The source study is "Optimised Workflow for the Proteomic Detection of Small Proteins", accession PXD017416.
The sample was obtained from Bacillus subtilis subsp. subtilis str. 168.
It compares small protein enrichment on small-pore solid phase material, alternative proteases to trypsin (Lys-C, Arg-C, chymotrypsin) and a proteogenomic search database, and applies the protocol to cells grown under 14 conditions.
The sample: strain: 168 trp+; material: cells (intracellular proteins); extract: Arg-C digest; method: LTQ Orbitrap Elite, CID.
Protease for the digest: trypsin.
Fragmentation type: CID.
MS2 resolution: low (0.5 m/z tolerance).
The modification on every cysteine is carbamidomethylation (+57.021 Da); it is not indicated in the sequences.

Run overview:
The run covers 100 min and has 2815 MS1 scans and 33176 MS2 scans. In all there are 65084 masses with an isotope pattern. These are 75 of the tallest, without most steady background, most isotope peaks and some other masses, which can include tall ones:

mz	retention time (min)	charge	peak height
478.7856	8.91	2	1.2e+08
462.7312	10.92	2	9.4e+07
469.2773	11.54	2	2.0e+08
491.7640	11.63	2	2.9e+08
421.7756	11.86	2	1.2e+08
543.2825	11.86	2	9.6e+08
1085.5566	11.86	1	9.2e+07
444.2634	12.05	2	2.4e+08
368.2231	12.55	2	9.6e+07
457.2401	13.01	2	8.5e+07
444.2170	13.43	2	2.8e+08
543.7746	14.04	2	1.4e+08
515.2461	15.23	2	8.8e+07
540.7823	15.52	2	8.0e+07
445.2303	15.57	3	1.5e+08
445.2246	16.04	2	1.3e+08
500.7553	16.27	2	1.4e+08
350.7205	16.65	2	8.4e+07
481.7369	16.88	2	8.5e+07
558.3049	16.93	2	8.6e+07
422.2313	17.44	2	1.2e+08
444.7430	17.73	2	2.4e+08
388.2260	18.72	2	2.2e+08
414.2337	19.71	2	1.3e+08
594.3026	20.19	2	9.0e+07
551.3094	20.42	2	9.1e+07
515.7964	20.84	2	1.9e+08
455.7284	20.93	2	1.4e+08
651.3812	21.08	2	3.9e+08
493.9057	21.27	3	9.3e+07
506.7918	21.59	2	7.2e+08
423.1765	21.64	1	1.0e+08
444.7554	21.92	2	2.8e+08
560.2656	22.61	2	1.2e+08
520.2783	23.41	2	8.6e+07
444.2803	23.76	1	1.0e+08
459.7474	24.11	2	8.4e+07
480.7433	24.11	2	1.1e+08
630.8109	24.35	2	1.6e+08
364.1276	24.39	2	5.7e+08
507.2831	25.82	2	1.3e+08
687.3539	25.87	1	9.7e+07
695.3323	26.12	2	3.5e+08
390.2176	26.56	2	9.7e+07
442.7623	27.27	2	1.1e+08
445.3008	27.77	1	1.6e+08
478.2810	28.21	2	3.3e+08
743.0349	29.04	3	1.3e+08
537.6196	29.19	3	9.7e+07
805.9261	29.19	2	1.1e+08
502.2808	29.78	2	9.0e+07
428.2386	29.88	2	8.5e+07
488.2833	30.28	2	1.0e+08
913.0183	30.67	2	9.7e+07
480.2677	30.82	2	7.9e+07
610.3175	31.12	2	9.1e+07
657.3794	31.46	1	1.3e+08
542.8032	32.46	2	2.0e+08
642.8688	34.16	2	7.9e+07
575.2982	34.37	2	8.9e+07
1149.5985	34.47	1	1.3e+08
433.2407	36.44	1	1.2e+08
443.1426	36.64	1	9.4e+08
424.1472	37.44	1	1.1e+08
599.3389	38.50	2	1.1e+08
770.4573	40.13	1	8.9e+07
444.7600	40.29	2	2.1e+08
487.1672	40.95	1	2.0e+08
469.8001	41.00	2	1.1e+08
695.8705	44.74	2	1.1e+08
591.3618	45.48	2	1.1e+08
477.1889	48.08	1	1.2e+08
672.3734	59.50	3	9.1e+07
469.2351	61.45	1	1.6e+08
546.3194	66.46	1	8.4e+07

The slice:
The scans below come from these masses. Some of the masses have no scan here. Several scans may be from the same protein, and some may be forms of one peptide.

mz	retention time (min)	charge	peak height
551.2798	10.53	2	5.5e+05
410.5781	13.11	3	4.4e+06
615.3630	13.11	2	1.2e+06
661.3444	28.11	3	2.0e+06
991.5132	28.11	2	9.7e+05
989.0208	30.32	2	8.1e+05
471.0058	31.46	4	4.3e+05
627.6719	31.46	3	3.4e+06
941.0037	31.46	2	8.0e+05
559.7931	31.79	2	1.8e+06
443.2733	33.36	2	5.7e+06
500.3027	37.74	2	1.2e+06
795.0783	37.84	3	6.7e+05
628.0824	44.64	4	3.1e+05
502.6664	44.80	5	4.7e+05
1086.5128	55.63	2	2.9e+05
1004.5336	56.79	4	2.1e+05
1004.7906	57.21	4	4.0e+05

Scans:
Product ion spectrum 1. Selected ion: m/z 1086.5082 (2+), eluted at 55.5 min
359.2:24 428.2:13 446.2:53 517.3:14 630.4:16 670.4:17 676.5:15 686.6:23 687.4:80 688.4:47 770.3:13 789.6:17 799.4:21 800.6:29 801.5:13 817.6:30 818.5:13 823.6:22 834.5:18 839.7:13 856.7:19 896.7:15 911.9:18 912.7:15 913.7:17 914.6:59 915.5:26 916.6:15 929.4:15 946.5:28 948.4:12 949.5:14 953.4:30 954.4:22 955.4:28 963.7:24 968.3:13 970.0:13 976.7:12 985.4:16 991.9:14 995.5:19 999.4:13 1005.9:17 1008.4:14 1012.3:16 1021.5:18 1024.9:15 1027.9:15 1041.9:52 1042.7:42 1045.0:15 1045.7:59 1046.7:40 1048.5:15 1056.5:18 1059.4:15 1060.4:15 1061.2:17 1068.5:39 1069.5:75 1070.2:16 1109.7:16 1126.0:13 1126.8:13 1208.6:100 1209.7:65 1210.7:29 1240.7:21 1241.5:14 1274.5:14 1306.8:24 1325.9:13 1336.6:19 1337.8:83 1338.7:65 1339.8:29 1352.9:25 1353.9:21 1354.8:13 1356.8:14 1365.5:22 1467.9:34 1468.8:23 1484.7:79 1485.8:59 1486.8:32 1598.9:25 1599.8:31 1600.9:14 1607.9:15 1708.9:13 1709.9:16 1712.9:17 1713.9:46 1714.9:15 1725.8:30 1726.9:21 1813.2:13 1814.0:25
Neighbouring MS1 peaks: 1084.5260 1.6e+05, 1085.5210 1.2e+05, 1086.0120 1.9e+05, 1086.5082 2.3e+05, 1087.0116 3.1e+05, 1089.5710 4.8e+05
Top hit: MLDVNN[+0.9840]FEYMNIGLASPDK, probability 0.70 or MLDVN[+0.9840]NFEYMNIGLASPDK, probability 0.15 or MLDVNNFEYMNIGLASPDK as its M+1 isotope, probability 0.05
From: DNA-directed RNA polymerase subunit beta' (rpoC, P37871)
Fragment annotation for the first candidate:
1208.6  y11
1337.8  y12
687.4  y7
1484.7  y13
1338.7  y12 isotope
1209.7  y11 isotope
1045.7  y10
914.6  y9
446.2  y4
1713.9  y15
1046.7  y10 isotope
1599.8  y14
800.6  y8
946.5  b8-H2O
915.5  y9 isotope
1814.0  b16
359.2  y3
670.4  y7-NH3 or b6-H2O
1709.9  b15-NH3
630.4  y6
1714.9  y15 isotope
1600.9  y14 isotope
517.3  y5
801.5  y8 isotope
1708.9  b15-H2O

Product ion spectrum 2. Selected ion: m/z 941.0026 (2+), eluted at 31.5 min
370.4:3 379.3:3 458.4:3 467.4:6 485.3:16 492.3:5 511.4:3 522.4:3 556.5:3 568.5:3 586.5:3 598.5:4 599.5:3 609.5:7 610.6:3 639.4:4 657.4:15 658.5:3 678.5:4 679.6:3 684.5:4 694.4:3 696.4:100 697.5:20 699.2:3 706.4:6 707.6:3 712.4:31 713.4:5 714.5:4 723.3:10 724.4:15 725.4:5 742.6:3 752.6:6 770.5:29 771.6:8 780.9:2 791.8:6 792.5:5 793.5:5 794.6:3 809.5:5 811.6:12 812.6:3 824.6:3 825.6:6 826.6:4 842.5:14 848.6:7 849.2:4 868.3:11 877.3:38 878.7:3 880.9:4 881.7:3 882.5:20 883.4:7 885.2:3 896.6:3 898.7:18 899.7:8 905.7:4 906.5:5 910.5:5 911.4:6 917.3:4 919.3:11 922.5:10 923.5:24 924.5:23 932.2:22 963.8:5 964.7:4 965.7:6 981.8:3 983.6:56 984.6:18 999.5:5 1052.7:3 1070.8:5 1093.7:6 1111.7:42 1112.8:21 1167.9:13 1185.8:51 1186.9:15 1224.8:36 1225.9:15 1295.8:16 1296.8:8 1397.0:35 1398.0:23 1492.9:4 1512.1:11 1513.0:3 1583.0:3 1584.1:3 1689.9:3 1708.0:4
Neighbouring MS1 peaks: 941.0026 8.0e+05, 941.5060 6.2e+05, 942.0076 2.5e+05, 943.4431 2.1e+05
Top hit: KGLADTALKTADSGYLTR, probability 0.99
From: DNA-directed RNA polymerase subunit beta' (rpoC, P37871)
Fragment annotation:
696.4  y6
983.6  y9
1185.8  b12
1111.7  y10
877.3  y17^2+
1224.8  y11
1397.0  y13
770.5  b8
1398.0  y13 isotope
932.2  prec-H2O^2+
1112.8  y10 isotope
882.5  y8
697.5  y6 isotope
898.7  b9
984.6  y9 isotope
485.3  b5
1295.8  y12
1225.9  y11 isotope
1186.9  b12 isotope
657.4  b7
811.6  y7
1512.1  y14
868.3  y17-H2O^2+
1296.8  y12 isotope
771.6  b8 isotope
899.7  b9 isotope
609.5  y5
848.6  y16^2+
883.4  y8 isotope
965.7  y9-H2O
1093.7  y10-H2O
752.6  b8-H2O
467.4  b5-H2O
1070.8  b11
1492.9  b15
678.5  y6-H2O
1583.0  y15
1584.1  y15 isotope
370.4  b4
556.5  y10^2+
1513.0  y14 isotope
742.6  a8
812.6  y7 isotope
586.5  b6
1052.7  b11-H2O
658.5  b7 isotope
568.5  b6-H2O
610.6  y5 isotope
981.8  b10-H2O

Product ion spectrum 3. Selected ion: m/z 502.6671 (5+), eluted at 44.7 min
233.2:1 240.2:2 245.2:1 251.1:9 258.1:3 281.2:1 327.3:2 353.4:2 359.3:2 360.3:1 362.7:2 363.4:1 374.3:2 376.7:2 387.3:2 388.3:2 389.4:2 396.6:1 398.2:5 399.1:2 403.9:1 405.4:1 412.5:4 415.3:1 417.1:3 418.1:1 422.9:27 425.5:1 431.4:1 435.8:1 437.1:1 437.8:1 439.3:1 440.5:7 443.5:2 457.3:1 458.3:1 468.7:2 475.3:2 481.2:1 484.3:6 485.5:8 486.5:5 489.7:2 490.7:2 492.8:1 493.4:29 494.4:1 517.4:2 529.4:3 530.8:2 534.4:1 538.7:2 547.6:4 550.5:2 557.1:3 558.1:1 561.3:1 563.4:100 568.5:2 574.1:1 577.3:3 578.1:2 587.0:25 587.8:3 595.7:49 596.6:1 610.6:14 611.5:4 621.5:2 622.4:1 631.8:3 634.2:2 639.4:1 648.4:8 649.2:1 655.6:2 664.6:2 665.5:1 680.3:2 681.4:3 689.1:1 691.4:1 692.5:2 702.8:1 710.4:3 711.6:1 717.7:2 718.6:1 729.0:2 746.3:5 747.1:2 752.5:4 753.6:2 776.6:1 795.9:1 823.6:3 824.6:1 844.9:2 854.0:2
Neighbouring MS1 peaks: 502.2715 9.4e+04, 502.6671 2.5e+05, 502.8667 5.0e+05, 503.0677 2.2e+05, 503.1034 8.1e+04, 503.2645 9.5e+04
Top hit: MGHIELAAPVSHIWYFKGIPSR, probability 0.99
From: DNA-directed RNA polymerase subunit beta' (rpoC, P37871)
Fragment annotation:
563.4  y14^3+
587.0  y15^3+
610.6  y16^3+
648.4  y17^3+
752.5  b7
529.4  y5
823.6  b8
681.4  b6
359.3  y3
753.6  b7 isotope
824.6  b8 isotope

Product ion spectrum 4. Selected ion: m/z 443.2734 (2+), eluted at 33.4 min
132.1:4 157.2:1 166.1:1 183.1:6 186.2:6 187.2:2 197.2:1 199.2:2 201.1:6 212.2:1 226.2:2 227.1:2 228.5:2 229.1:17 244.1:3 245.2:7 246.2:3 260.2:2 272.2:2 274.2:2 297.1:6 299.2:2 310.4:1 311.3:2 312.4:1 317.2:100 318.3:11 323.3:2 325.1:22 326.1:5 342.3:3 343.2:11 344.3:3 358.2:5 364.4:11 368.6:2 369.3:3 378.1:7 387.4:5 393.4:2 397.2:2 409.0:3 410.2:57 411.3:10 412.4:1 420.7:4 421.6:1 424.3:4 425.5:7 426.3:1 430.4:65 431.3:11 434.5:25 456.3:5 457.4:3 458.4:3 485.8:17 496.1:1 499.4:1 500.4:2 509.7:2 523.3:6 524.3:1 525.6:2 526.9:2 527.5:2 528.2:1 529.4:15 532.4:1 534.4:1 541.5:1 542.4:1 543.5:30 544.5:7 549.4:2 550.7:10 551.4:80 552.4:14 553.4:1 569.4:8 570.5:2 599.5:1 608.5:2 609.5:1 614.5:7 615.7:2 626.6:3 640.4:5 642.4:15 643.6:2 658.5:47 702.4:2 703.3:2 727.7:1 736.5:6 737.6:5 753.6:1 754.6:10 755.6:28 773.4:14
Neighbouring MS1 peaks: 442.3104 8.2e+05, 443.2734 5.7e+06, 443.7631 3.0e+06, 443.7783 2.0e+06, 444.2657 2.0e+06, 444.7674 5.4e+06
Top hit: ENVIIGKL, probability 0.99
From: DNA-directed RNA polymerase subunit beta' (rpoC, P37871)
Fragment annotation:
317.2  y3
551.4  b5-H2O
430.4  y4
543.5  y5
434.5  prec-H2O^2+
325.1  b3-H2O
642.4  y6
343.2  b3
431.3  y4 isotope
754.6  b7
569.4  b5
544.5  y5 isotope
736.5  b7-H2O
456.3  b4
626.6  b6
244.1  b2
643.6  y6 isotope
570.5  b5 isotope

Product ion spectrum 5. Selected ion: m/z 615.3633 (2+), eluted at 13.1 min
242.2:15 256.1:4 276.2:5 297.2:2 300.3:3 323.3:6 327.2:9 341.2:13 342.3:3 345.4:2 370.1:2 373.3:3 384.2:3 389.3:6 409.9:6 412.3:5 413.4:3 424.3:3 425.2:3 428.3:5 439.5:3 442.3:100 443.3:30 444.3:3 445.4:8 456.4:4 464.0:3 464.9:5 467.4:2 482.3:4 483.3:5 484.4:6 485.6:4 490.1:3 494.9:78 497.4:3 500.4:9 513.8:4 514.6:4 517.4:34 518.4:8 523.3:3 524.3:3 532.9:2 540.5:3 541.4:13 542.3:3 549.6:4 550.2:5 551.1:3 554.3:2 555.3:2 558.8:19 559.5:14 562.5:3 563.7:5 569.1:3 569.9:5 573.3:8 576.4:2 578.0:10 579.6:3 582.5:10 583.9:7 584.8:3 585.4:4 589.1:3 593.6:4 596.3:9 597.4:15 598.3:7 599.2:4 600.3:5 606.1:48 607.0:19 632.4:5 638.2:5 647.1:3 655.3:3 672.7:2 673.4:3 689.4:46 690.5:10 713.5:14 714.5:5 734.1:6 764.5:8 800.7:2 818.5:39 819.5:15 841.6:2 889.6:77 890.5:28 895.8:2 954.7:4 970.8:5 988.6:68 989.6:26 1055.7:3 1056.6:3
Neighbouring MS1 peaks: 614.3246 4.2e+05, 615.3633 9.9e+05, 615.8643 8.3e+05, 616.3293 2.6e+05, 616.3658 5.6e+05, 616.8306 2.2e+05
Top hit: LKVAEGDKITR, probability 0.99
From: DNA-directed RNA polymerase subunit beta' (rpoC, P37871)
Fragment annotation:
494.9  y9^2+
889.6  y8
988.6  y9
606.1  prec-H2O^2+
689.4  y6
818.5  y7
517.4  y4
890.5  y8 isotope
989.6  y9 isotope
558.8  y10^2+
242.2  b2
819.5  y7 isotope
713.5  b7
541.4  b5
341.2  b3
690.5  y6 isotope
500.4  y4-NH3
445.4  y8^2+
518.4  y4 isotope
389.3  y3
323.3  b3-H2O
632.4  y5
276.2  y2
412.3  b4
714.5  b7 isotope
523.3  b5-H2O
542.3  b5 isotope
1055.7  b10
841.6  b8

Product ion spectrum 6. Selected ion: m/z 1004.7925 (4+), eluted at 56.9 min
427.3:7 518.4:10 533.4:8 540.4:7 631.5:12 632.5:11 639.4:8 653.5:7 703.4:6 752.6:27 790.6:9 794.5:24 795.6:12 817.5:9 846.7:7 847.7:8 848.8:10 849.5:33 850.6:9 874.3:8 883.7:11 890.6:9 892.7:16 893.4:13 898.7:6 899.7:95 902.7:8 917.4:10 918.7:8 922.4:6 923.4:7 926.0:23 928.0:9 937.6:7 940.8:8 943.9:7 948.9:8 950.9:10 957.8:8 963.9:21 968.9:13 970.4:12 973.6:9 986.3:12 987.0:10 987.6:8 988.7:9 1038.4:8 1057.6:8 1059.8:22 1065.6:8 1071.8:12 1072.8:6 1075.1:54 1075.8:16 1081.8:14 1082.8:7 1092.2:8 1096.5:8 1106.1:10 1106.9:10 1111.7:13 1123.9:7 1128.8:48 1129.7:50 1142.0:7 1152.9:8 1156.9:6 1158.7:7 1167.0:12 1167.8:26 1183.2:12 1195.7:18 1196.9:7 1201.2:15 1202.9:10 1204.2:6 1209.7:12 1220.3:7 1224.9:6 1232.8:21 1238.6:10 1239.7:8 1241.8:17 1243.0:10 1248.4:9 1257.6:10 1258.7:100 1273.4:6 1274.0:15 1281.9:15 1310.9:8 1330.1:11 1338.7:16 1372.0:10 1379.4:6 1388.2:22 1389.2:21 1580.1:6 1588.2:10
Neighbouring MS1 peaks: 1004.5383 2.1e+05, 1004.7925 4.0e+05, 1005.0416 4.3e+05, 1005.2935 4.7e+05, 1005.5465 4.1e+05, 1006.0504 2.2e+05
Top hit: ILMLAAQNILNPKDGKPVVTPSQ[+0.9840]DMVLGNYYLTLER, probability 0.30 or ILMLAAQNILNPKDGKPVVTPSQDMVLGNYYLTLER as its M+1 isotope, probability 0.20 or ILMLAAQNILN[+0.9840]PKDGKPVVTPSQDMVLGNYYLTLER, probability 0.20 or ILMLAAQ[+0.9840]NILNPKDGKPVVTPSQDMVLGNYYLTLER, probability 0.05
From: DNA-directed RNA polymerase subunit beta' (rpoC, P37871), if the peptide is right
Fragment annotation for the first candidate:
1075.1  b30^3+
1128.8  y9
849.5  b24^3+
1167.8  a11
794.5  y6
1241.8  y10
1081.8  b10
631.5  y5
795.6  y6 isotope
518.4  y4
1243.0  y10 isotope
1082.8  b10 isotope
1273.4  b24^2+
1379.4  b26-H2O^2+

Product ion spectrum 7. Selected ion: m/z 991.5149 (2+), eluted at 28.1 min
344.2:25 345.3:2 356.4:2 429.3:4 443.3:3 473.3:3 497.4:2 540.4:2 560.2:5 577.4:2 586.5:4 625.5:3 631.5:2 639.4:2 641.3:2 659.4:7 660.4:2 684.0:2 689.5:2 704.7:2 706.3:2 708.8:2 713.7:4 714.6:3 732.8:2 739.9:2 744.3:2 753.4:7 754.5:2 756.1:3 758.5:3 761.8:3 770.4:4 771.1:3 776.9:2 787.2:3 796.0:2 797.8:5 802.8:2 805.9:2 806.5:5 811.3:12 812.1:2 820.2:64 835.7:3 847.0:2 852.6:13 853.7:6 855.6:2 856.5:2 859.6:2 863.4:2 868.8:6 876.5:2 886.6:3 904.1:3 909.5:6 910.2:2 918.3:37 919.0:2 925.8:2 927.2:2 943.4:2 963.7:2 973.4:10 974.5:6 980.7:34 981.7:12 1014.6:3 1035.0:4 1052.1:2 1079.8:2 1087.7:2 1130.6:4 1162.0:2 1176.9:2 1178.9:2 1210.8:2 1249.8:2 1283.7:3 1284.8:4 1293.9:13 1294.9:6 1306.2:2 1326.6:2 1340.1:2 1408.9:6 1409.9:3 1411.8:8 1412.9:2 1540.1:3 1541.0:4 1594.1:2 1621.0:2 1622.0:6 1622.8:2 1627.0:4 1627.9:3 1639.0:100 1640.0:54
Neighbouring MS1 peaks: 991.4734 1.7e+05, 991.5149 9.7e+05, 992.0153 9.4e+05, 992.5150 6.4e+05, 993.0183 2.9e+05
Top hit: KVKPVSNVQPTDDMVPVE, probability 0.99
From: DNA-directed RNA polymerase subunit beta' (rpoC, P37871)
Fragment annotation:
1639.0  b15
820.2  b15^2+
1640.0  b15 isotope
918.3  b17^2+
980.7  b9
344.2  y3
852.6  b8
1293.9  b12
981.7  b9 isotope
811.3  b15-H2O^2+ or b15-NH3^2+
753.4  b7
1294.9  b12 isotope
1408.9  b13
853.7  b8 isotope
1622.0  b15-NH3
1130.6  y10
1627.0  y15
1541.0  b14 isotope
443.3  y4
1540.1  b14
835.7  b8-NH3
1627.9  y15 isotope
1409.9  b13 isotope
1326.6  y12-NH3
689.5  y6
356.4  b3
1621.0  b15-H2O
754.5  b7 isotope
1622.8  b15-NH3 isotope

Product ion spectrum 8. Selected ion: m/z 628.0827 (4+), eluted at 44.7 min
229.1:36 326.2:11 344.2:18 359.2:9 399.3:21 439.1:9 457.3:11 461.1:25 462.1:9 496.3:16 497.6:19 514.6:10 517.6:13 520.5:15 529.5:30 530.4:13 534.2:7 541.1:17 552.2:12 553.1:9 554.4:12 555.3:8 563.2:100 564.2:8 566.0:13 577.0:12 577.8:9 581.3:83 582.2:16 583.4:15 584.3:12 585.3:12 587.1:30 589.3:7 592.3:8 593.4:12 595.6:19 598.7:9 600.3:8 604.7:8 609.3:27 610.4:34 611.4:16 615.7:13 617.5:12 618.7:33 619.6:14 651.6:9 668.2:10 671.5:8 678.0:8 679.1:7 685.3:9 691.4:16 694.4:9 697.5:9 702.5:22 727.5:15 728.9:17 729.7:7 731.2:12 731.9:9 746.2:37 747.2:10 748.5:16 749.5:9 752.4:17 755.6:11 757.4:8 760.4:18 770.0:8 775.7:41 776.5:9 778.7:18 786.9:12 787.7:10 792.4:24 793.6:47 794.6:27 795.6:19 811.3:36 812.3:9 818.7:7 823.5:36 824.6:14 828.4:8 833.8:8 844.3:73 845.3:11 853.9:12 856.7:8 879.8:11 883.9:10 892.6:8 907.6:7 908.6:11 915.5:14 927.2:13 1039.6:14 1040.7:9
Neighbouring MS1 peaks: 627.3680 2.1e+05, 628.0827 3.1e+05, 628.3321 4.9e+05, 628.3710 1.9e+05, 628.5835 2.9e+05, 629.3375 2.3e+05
The same neutral mass as scan 3, in a different charge state and at about the same time. The peaks in common include that scan's b7, b8, y3, y5, y14^3+, y15^3+ and y16^3+.
Top hit: MGHIELAAPVSHIWYFKGIPSR, probability 0.99
From: DNA-directed RNA polymerase subunit beta' (rpoC, P37871)
Fragment annotation:
563.2  y14^3+
844.3  y14^2+
793.6  y21^3+
746.2  y12^2+
823.5  b8
610.4  y16^3+
618.7  b16^3+
587.1  y15^3+
529.5  y5
702.5  y11^2+
752.4  b7
824.6  b8 isotope
530.4  y5 isotope
927.2  b16^2+
326.2  b3
359.2  y3
439.1  b4

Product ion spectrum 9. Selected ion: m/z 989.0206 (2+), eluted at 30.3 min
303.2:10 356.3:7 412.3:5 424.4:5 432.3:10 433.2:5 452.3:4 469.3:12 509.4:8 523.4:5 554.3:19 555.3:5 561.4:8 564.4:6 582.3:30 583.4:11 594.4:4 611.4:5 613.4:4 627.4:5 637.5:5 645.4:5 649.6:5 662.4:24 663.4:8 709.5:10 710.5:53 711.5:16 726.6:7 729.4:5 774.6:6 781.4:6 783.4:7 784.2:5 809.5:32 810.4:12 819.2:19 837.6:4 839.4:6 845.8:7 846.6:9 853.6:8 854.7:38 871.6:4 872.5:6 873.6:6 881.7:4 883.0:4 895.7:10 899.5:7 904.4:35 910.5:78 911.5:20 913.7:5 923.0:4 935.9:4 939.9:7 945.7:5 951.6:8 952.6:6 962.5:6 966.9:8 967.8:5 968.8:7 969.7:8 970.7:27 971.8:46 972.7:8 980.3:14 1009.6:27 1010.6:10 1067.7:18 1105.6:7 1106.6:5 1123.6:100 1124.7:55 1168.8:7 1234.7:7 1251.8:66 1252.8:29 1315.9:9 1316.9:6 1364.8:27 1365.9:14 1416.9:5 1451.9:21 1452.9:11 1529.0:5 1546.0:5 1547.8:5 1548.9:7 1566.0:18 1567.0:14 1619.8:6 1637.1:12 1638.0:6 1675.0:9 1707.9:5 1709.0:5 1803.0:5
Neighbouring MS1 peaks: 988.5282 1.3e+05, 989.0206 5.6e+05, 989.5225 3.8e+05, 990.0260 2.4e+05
Top hit: VAVAANSLKNVTFTEEQR, probability 0.99
From: DNA-directed RNA polymerase subunit beta' (rpoC, P37871)
Fragment annotation:
1123.6  y9
910.5  y7
1251.8  y10
1124.7  y9 isotope
854.7  y15^2+ or b9
904.4  y16^2+
809.5  y6
1252.8  y10 isotope
1009.6  y8
1364.8  y11
662.4  y5
1451.9  y12
911.5  y7 isotope
819.2  y14^2+
1067.7  b11
1566.0  y13
1365.9  y11 isotope
980.3  prec-H2O^2+
1567.0  y13 isotope
810.4  y6 isotope
1637.1  y14
1452.9  y12 isotope
432.3  y3
1010.6  y8 isotope
303.2  y2
709.5  b8-NH3
1675.0  b16
1315.9  b13
663.4  y5 isotope
509.4  b6-NH3
561.4  y4
951.6  b10-NH3
1168.8  b12
1234.7  y10-NH3
968.8  b10
1548.9  y13-NH3
1105.6  y9-H2O
726.6  b8
1619.8  y14-NH3
1638.0  y14 isotope
1316.9  b13 isotope
952.6  b10-NH3 isotope
1709.0  y15 isotope
1803.0  b17
645.4  y5-NH3
1547.8  y13-H2O
1416.9  b14
1546.0  b15
412.3  b5
1707.9  y15
1529.0  b15-NH3
837.6  b9-NH3
613.4  b7

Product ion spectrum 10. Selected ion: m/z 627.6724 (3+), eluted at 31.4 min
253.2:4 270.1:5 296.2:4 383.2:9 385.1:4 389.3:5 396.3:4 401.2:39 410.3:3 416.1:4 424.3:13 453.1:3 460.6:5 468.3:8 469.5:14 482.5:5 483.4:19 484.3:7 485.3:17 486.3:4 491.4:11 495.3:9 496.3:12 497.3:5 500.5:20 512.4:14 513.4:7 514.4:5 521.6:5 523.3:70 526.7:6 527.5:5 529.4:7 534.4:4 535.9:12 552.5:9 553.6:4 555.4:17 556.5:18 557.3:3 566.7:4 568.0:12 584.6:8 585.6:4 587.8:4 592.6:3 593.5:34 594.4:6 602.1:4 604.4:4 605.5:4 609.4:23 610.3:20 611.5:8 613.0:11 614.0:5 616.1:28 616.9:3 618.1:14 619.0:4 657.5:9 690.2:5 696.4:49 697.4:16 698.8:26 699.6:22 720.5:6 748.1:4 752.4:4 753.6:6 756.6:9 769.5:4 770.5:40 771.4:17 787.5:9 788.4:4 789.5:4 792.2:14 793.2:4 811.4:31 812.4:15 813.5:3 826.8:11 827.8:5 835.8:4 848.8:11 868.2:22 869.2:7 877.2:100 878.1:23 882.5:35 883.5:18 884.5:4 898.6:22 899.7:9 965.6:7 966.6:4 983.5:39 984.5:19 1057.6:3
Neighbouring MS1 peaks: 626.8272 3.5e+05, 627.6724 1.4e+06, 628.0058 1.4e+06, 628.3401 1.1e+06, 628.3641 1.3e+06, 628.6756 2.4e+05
Same neutral mass as scan 2, at another charge and at about the same time. The peaks in common include that scan's y5, y6, y7, y8, y9, y10^2+, y16^2+ and y17^2+.
Top hit: KGLADTALKTADSGYLTR, probability 0.99
From: DNA-directed RNA polymerase subunit beta' (rpoC, P37871)
Fragment annotation:
877.2  y17^2+
696.4  y6
770.5  b8
983.5  y9
882.5  y8
593.5  b12^2+
811.4  y7
698.8  y13^2+
609.4  y5
898.6  b9
500.5  b10^2+
984.5  y9 isotope
483.4  y9-H2O^2+
883.5  y8 isotope
556.5  y10^2+
771.4  b8 isotope
485.3  b5
697.4  y6 isotope
812.4  y7 isotope
792.2  y15^2+
535.9  b11^2+
491.4  b10-H2O^2+
848.8  y16^2+
613.0  y11^2+
657.5  b7
899.7  b9 isotope
552.5  y4
756.6  y14^2+
468.3  b5-NH3
389.3  y3
553.6  y4 isotope
486.3  b5 isotope

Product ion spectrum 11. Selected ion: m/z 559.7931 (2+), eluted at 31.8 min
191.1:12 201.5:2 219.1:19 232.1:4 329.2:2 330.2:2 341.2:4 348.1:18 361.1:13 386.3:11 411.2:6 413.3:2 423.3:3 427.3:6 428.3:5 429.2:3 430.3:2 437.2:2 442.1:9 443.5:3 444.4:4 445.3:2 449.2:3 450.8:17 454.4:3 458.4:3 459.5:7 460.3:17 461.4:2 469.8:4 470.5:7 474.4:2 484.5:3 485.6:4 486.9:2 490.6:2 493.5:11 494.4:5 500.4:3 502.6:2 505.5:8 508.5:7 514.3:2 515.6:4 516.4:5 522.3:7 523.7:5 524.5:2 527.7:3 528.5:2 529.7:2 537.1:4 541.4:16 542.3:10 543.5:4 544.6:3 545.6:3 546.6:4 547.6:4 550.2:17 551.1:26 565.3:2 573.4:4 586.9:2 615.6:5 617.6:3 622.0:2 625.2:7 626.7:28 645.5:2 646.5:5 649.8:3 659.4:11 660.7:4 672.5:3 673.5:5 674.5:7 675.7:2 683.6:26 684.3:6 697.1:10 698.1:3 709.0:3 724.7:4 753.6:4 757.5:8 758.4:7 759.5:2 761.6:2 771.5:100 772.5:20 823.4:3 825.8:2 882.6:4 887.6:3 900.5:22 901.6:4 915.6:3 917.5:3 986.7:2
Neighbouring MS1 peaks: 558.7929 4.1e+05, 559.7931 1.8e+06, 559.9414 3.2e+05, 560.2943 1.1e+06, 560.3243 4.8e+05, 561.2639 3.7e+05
Top hit: AFEPTLVEGR, probability 0.99
From: DNA-directed RNA polymerase subunit beta' (rpoC, P37871)
Fragment annotation:
771.5  y7
551.1  prec-H2O^2+
900.5  y8
772.5  y7 isotope
219.1  b2
348.1  b3
450.8  y8^2+
460.3  y4
361.1  y3
191.1  a2
386.3  y7^2+
659.4  b6
674.5  y6
427.3  b4-H2O
901.6  y8 isotope
573.4  y5
887.6  b8
330.2  b3-H2O
461.4  y4 isotope
675.7  y6 isotope

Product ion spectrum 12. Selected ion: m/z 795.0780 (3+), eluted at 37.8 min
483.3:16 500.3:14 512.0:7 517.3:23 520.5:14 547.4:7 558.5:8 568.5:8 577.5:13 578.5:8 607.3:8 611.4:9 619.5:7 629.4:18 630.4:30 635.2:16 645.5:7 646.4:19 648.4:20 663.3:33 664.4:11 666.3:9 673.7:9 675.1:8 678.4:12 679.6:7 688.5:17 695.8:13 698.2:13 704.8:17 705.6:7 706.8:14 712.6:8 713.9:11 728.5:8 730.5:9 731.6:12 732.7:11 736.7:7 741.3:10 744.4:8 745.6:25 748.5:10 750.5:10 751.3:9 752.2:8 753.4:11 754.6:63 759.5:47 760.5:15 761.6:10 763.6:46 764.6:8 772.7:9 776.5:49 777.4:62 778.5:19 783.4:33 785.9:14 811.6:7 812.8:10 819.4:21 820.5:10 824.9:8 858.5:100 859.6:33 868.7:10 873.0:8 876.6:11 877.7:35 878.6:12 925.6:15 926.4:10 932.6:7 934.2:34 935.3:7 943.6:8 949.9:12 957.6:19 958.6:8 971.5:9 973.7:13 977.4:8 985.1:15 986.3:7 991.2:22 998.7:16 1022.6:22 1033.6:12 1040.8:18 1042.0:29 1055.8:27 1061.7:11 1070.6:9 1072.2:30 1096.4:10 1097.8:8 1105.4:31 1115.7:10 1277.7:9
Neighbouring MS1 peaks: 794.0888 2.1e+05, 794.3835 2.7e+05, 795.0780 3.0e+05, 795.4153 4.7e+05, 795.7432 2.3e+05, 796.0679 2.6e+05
Top hit: NPKGQATITEIDGTVVEINEVR, probability 0.90
From: DNA-directed RNA polymerase subunit beta' (rpoC, P37871)
Fragment annotation:
858.5  y7
754.6  b15-H2O^2+
759.5  y6
763.6  b15^2+
877.7  b17^2+
934.2  b18^2+
859.6  y7 isotope
663.3  b13^2+
1105.4  b21^2+
630.4  y5
1055.8  b20^2+
517.3  y4
991.2  b19^2+
1022.6  y19^2+ or b10-H2O
957.6  y8
760.5  y6 isotope
577.5  b11^2+
713.9  b14^2+
1115.7  y10
958.6  y8 isotope

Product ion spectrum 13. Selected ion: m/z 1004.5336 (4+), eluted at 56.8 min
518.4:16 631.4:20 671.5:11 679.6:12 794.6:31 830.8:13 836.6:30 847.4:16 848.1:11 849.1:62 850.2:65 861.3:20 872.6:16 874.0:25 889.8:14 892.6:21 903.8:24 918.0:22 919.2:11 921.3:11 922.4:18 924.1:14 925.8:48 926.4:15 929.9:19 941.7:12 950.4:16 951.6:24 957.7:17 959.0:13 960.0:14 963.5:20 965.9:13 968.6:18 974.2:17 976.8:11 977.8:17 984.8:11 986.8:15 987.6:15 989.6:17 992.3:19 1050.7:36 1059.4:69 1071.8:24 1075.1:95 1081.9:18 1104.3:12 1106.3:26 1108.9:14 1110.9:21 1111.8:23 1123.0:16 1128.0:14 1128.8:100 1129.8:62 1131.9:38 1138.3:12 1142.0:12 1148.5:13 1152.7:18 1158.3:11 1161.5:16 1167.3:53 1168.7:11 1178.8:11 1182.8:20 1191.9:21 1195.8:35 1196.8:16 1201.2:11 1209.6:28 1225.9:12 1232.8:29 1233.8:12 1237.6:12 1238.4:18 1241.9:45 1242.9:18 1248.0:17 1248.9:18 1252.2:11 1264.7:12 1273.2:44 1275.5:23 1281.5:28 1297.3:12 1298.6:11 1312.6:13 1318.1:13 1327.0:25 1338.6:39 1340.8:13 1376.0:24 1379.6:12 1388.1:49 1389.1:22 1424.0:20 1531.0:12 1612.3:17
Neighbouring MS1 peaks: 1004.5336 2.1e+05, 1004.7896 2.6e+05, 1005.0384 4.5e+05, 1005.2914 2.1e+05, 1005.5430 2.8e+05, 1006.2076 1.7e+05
Top hit: ILMLAAQNILNPKDGKPVVTPSQDMVLGNYYLTLER, probability 0.98
From: DNA-directed RNA polymerase subunit beta' (rpoC, P37871)
Fragment annotation:
1128.8  y9
1059.4  b20^2+
849.1  b24^3+
1129.8  y9 isotope
1388.1  b26^2+
925.8  b26^3+
1241.9  y10
1338.6  b25^2+
1195.8  b11
794.6  y6
1071.8  y8
1111.8  y9-NH3
861.3  b16^2+
1081.9  b10
1242.9  y10 isotope
957.7  y7
1196.8  b11 isotope
950.4  b18-H2O^2+ or y16^2+
518.4  y4
1340.8  y11
1148.5  y20^2+
1178.8  b11-NH3

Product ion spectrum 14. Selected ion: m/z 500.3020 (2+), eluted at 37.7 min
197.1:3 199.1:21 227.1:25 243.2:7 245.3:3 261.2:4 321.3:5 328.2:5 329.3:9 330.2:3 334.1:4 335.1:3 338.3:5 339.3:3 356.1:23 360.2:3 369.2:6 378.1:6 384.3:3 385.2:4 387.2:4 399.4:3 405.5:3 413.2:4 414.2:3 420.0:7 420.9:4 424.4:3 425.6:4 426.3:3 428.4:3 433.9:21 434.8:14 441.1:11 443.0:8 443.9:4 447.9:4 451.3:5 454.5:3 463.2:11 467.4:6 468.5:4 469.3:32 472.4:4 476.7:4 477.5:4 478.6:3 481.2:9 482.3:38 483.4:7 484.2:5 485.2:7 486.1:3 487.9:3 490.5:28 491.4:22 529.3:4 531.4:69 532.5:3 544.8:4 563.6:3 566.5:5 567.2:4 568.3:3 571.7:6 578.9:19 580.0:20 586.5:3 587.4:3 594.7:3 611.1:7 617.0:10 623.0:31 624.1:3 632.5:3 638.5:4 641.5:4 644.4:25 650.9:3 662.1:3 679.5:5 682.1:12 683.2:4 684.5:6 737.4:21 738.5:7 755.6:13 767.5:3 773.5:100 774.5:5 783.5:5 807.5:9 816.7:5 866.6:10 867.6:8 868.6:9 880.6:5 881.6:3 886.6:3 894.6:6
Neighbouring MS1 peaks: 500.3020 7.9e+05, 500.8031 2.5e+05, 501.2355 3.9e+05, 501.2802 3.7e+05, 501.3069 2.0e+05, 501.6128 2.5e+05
Top hit: IIELPIKSS, probability 0.90
From: DNA-directed RNA polymerase subunit beta' (rpoC, P37871)
Fragment annotation:
773.5  y7
531.4  y5
469.3  b4
227.1  b2
644.4  y6
356.1  b3
199.1  a2
866.6  a8
807.5  b7
868.6  y8-H2O
894.6  b8
451.3  b4-H2O
679.5  b6
328.2  a3
338.3  b3-H2O
774.5  y7 isotope
886.6  y8
532.5  y5 isotope

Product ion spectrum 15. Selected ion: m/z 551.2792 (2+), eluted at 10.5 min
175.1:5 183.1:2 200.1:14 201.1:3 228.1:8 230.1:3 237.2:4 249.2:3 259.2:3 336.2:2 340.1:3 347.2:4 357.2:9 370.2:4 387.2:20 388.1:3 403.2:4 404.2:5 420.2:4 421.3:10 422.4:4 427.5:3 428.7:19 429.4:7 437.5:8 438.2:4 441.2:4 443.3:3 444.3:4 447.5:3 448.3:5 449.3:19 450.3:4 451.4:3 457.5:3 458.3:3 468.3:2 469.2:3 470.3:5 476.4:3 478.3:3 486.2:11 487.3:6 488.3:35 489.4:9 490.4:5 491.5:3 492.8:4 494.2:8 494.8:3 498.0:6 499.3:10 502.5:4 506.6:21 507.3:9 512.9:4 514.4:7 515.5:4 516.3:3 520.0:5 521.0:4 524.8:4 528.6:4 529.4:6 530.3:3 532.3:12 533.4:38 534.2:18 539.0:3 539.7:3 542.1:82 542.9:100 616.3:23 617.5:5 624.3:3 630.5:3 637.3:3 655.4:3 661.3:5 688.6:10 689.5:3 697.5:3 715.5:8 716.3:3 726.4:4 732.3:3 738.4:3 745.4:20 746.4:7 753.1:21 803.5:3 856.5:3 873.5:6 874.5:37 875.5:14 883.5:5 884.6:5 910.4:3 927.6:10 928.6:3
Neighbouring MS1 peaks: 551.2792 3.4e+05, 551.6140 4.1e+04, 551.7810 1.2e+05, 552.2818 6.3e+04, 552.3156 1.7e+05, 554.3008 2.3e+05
Top hit: NIEEKTPDR, probability 0.99
From: DNA-directed RNA polymerase subunit beta' (rpoC, P37871)
Fragment annotation:
542.1  prec-H2O^2+
874.5  y7
488.3  y4
616.3  y5
387.2  y3
745.4  y6
200.1  a2
875.5  y7 isotope
486.2  b4
927.6  b8
357.2  b3
489.4  y4 isotope
715.5  b6
746.4  y6 isotope
175.1  y1
470.3  y4-H2O
370.2  y3-NH3
388.1  y3 isotope
928.6  b8 isotope
469.2  b4-NH3
910.4  b8-NH3
716.3  b6 isotope
340.1  b3-NH3
697.5  b6-H2O
468.3  b4-H2O

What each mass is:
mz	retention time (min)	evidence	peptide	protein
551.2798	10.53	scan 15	NIEEKTPDR	rpoC
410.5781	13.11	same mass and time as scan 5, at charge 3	LKVAEGDKITR	rpoC
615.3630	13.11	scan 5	LKVAEGDKITR	rpoC
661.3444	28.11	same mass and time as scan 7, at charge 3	KVKPVSNVQPTDDMVPVE	rpoC
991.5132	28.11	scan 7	KVKPVSNVQPTDDMVPVE	rpoC
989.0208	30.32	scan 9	VAVAANSLKNVTFTEEQR	rpoC
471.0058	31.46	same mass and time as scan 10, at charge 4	KGLADTALKTADSGYLTR	rpoC
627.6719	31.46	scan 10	KGLADTALKTADSGYLTR	rpoC
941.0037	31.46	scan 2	KGLADTALKTADSGYLTR	rpoC
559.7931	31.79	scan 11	AFEPTLVEGR	rpoC
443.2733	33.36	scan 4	ENVIIGKL	rpoC
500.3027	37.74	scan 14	IIELPIKSS	rpoC
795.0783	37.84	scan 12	NPKGQATITEIDGTVVEINEVR	rpoC
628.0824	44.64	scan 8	MGHIELAAPVSHIWYFKGIPSR	rpoC
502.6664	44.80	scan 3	MGHIELAAPVSHIWYFKGIPSR	rpoC
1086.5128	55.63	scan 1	MLDVNN[+0.9840]FEYMNIGLASPDK (modification uncertain)	rpoC
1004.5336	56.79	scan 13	ILMLAAQNILNPKDGKPVVTPSQDMVLGNYYLTLER	rpoC
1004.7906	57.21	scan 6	ILMLAAQNILNPKDGKPVVTPSQ[+0.9840]DMVLGNYYLTLER (only a guess)	rpoC, if the peptide is right

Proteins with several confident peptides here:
- Scans 1, 2, 3, 4, 5, 7, 8, 9, 10, 11, 12, 13, 14 and 15: 12 peptides of DNA-directed RNA polymerase subunit beta' (rpoC, P37871). These scans cover residues 1-19, 92-113, 425-434, 471-506, 537-554, 585-593, 758-766, 785-802, 964-985, 1010-1020, 1163-1170 and 1182-1199 of its 1199 residues. Scan 6 may belong here too.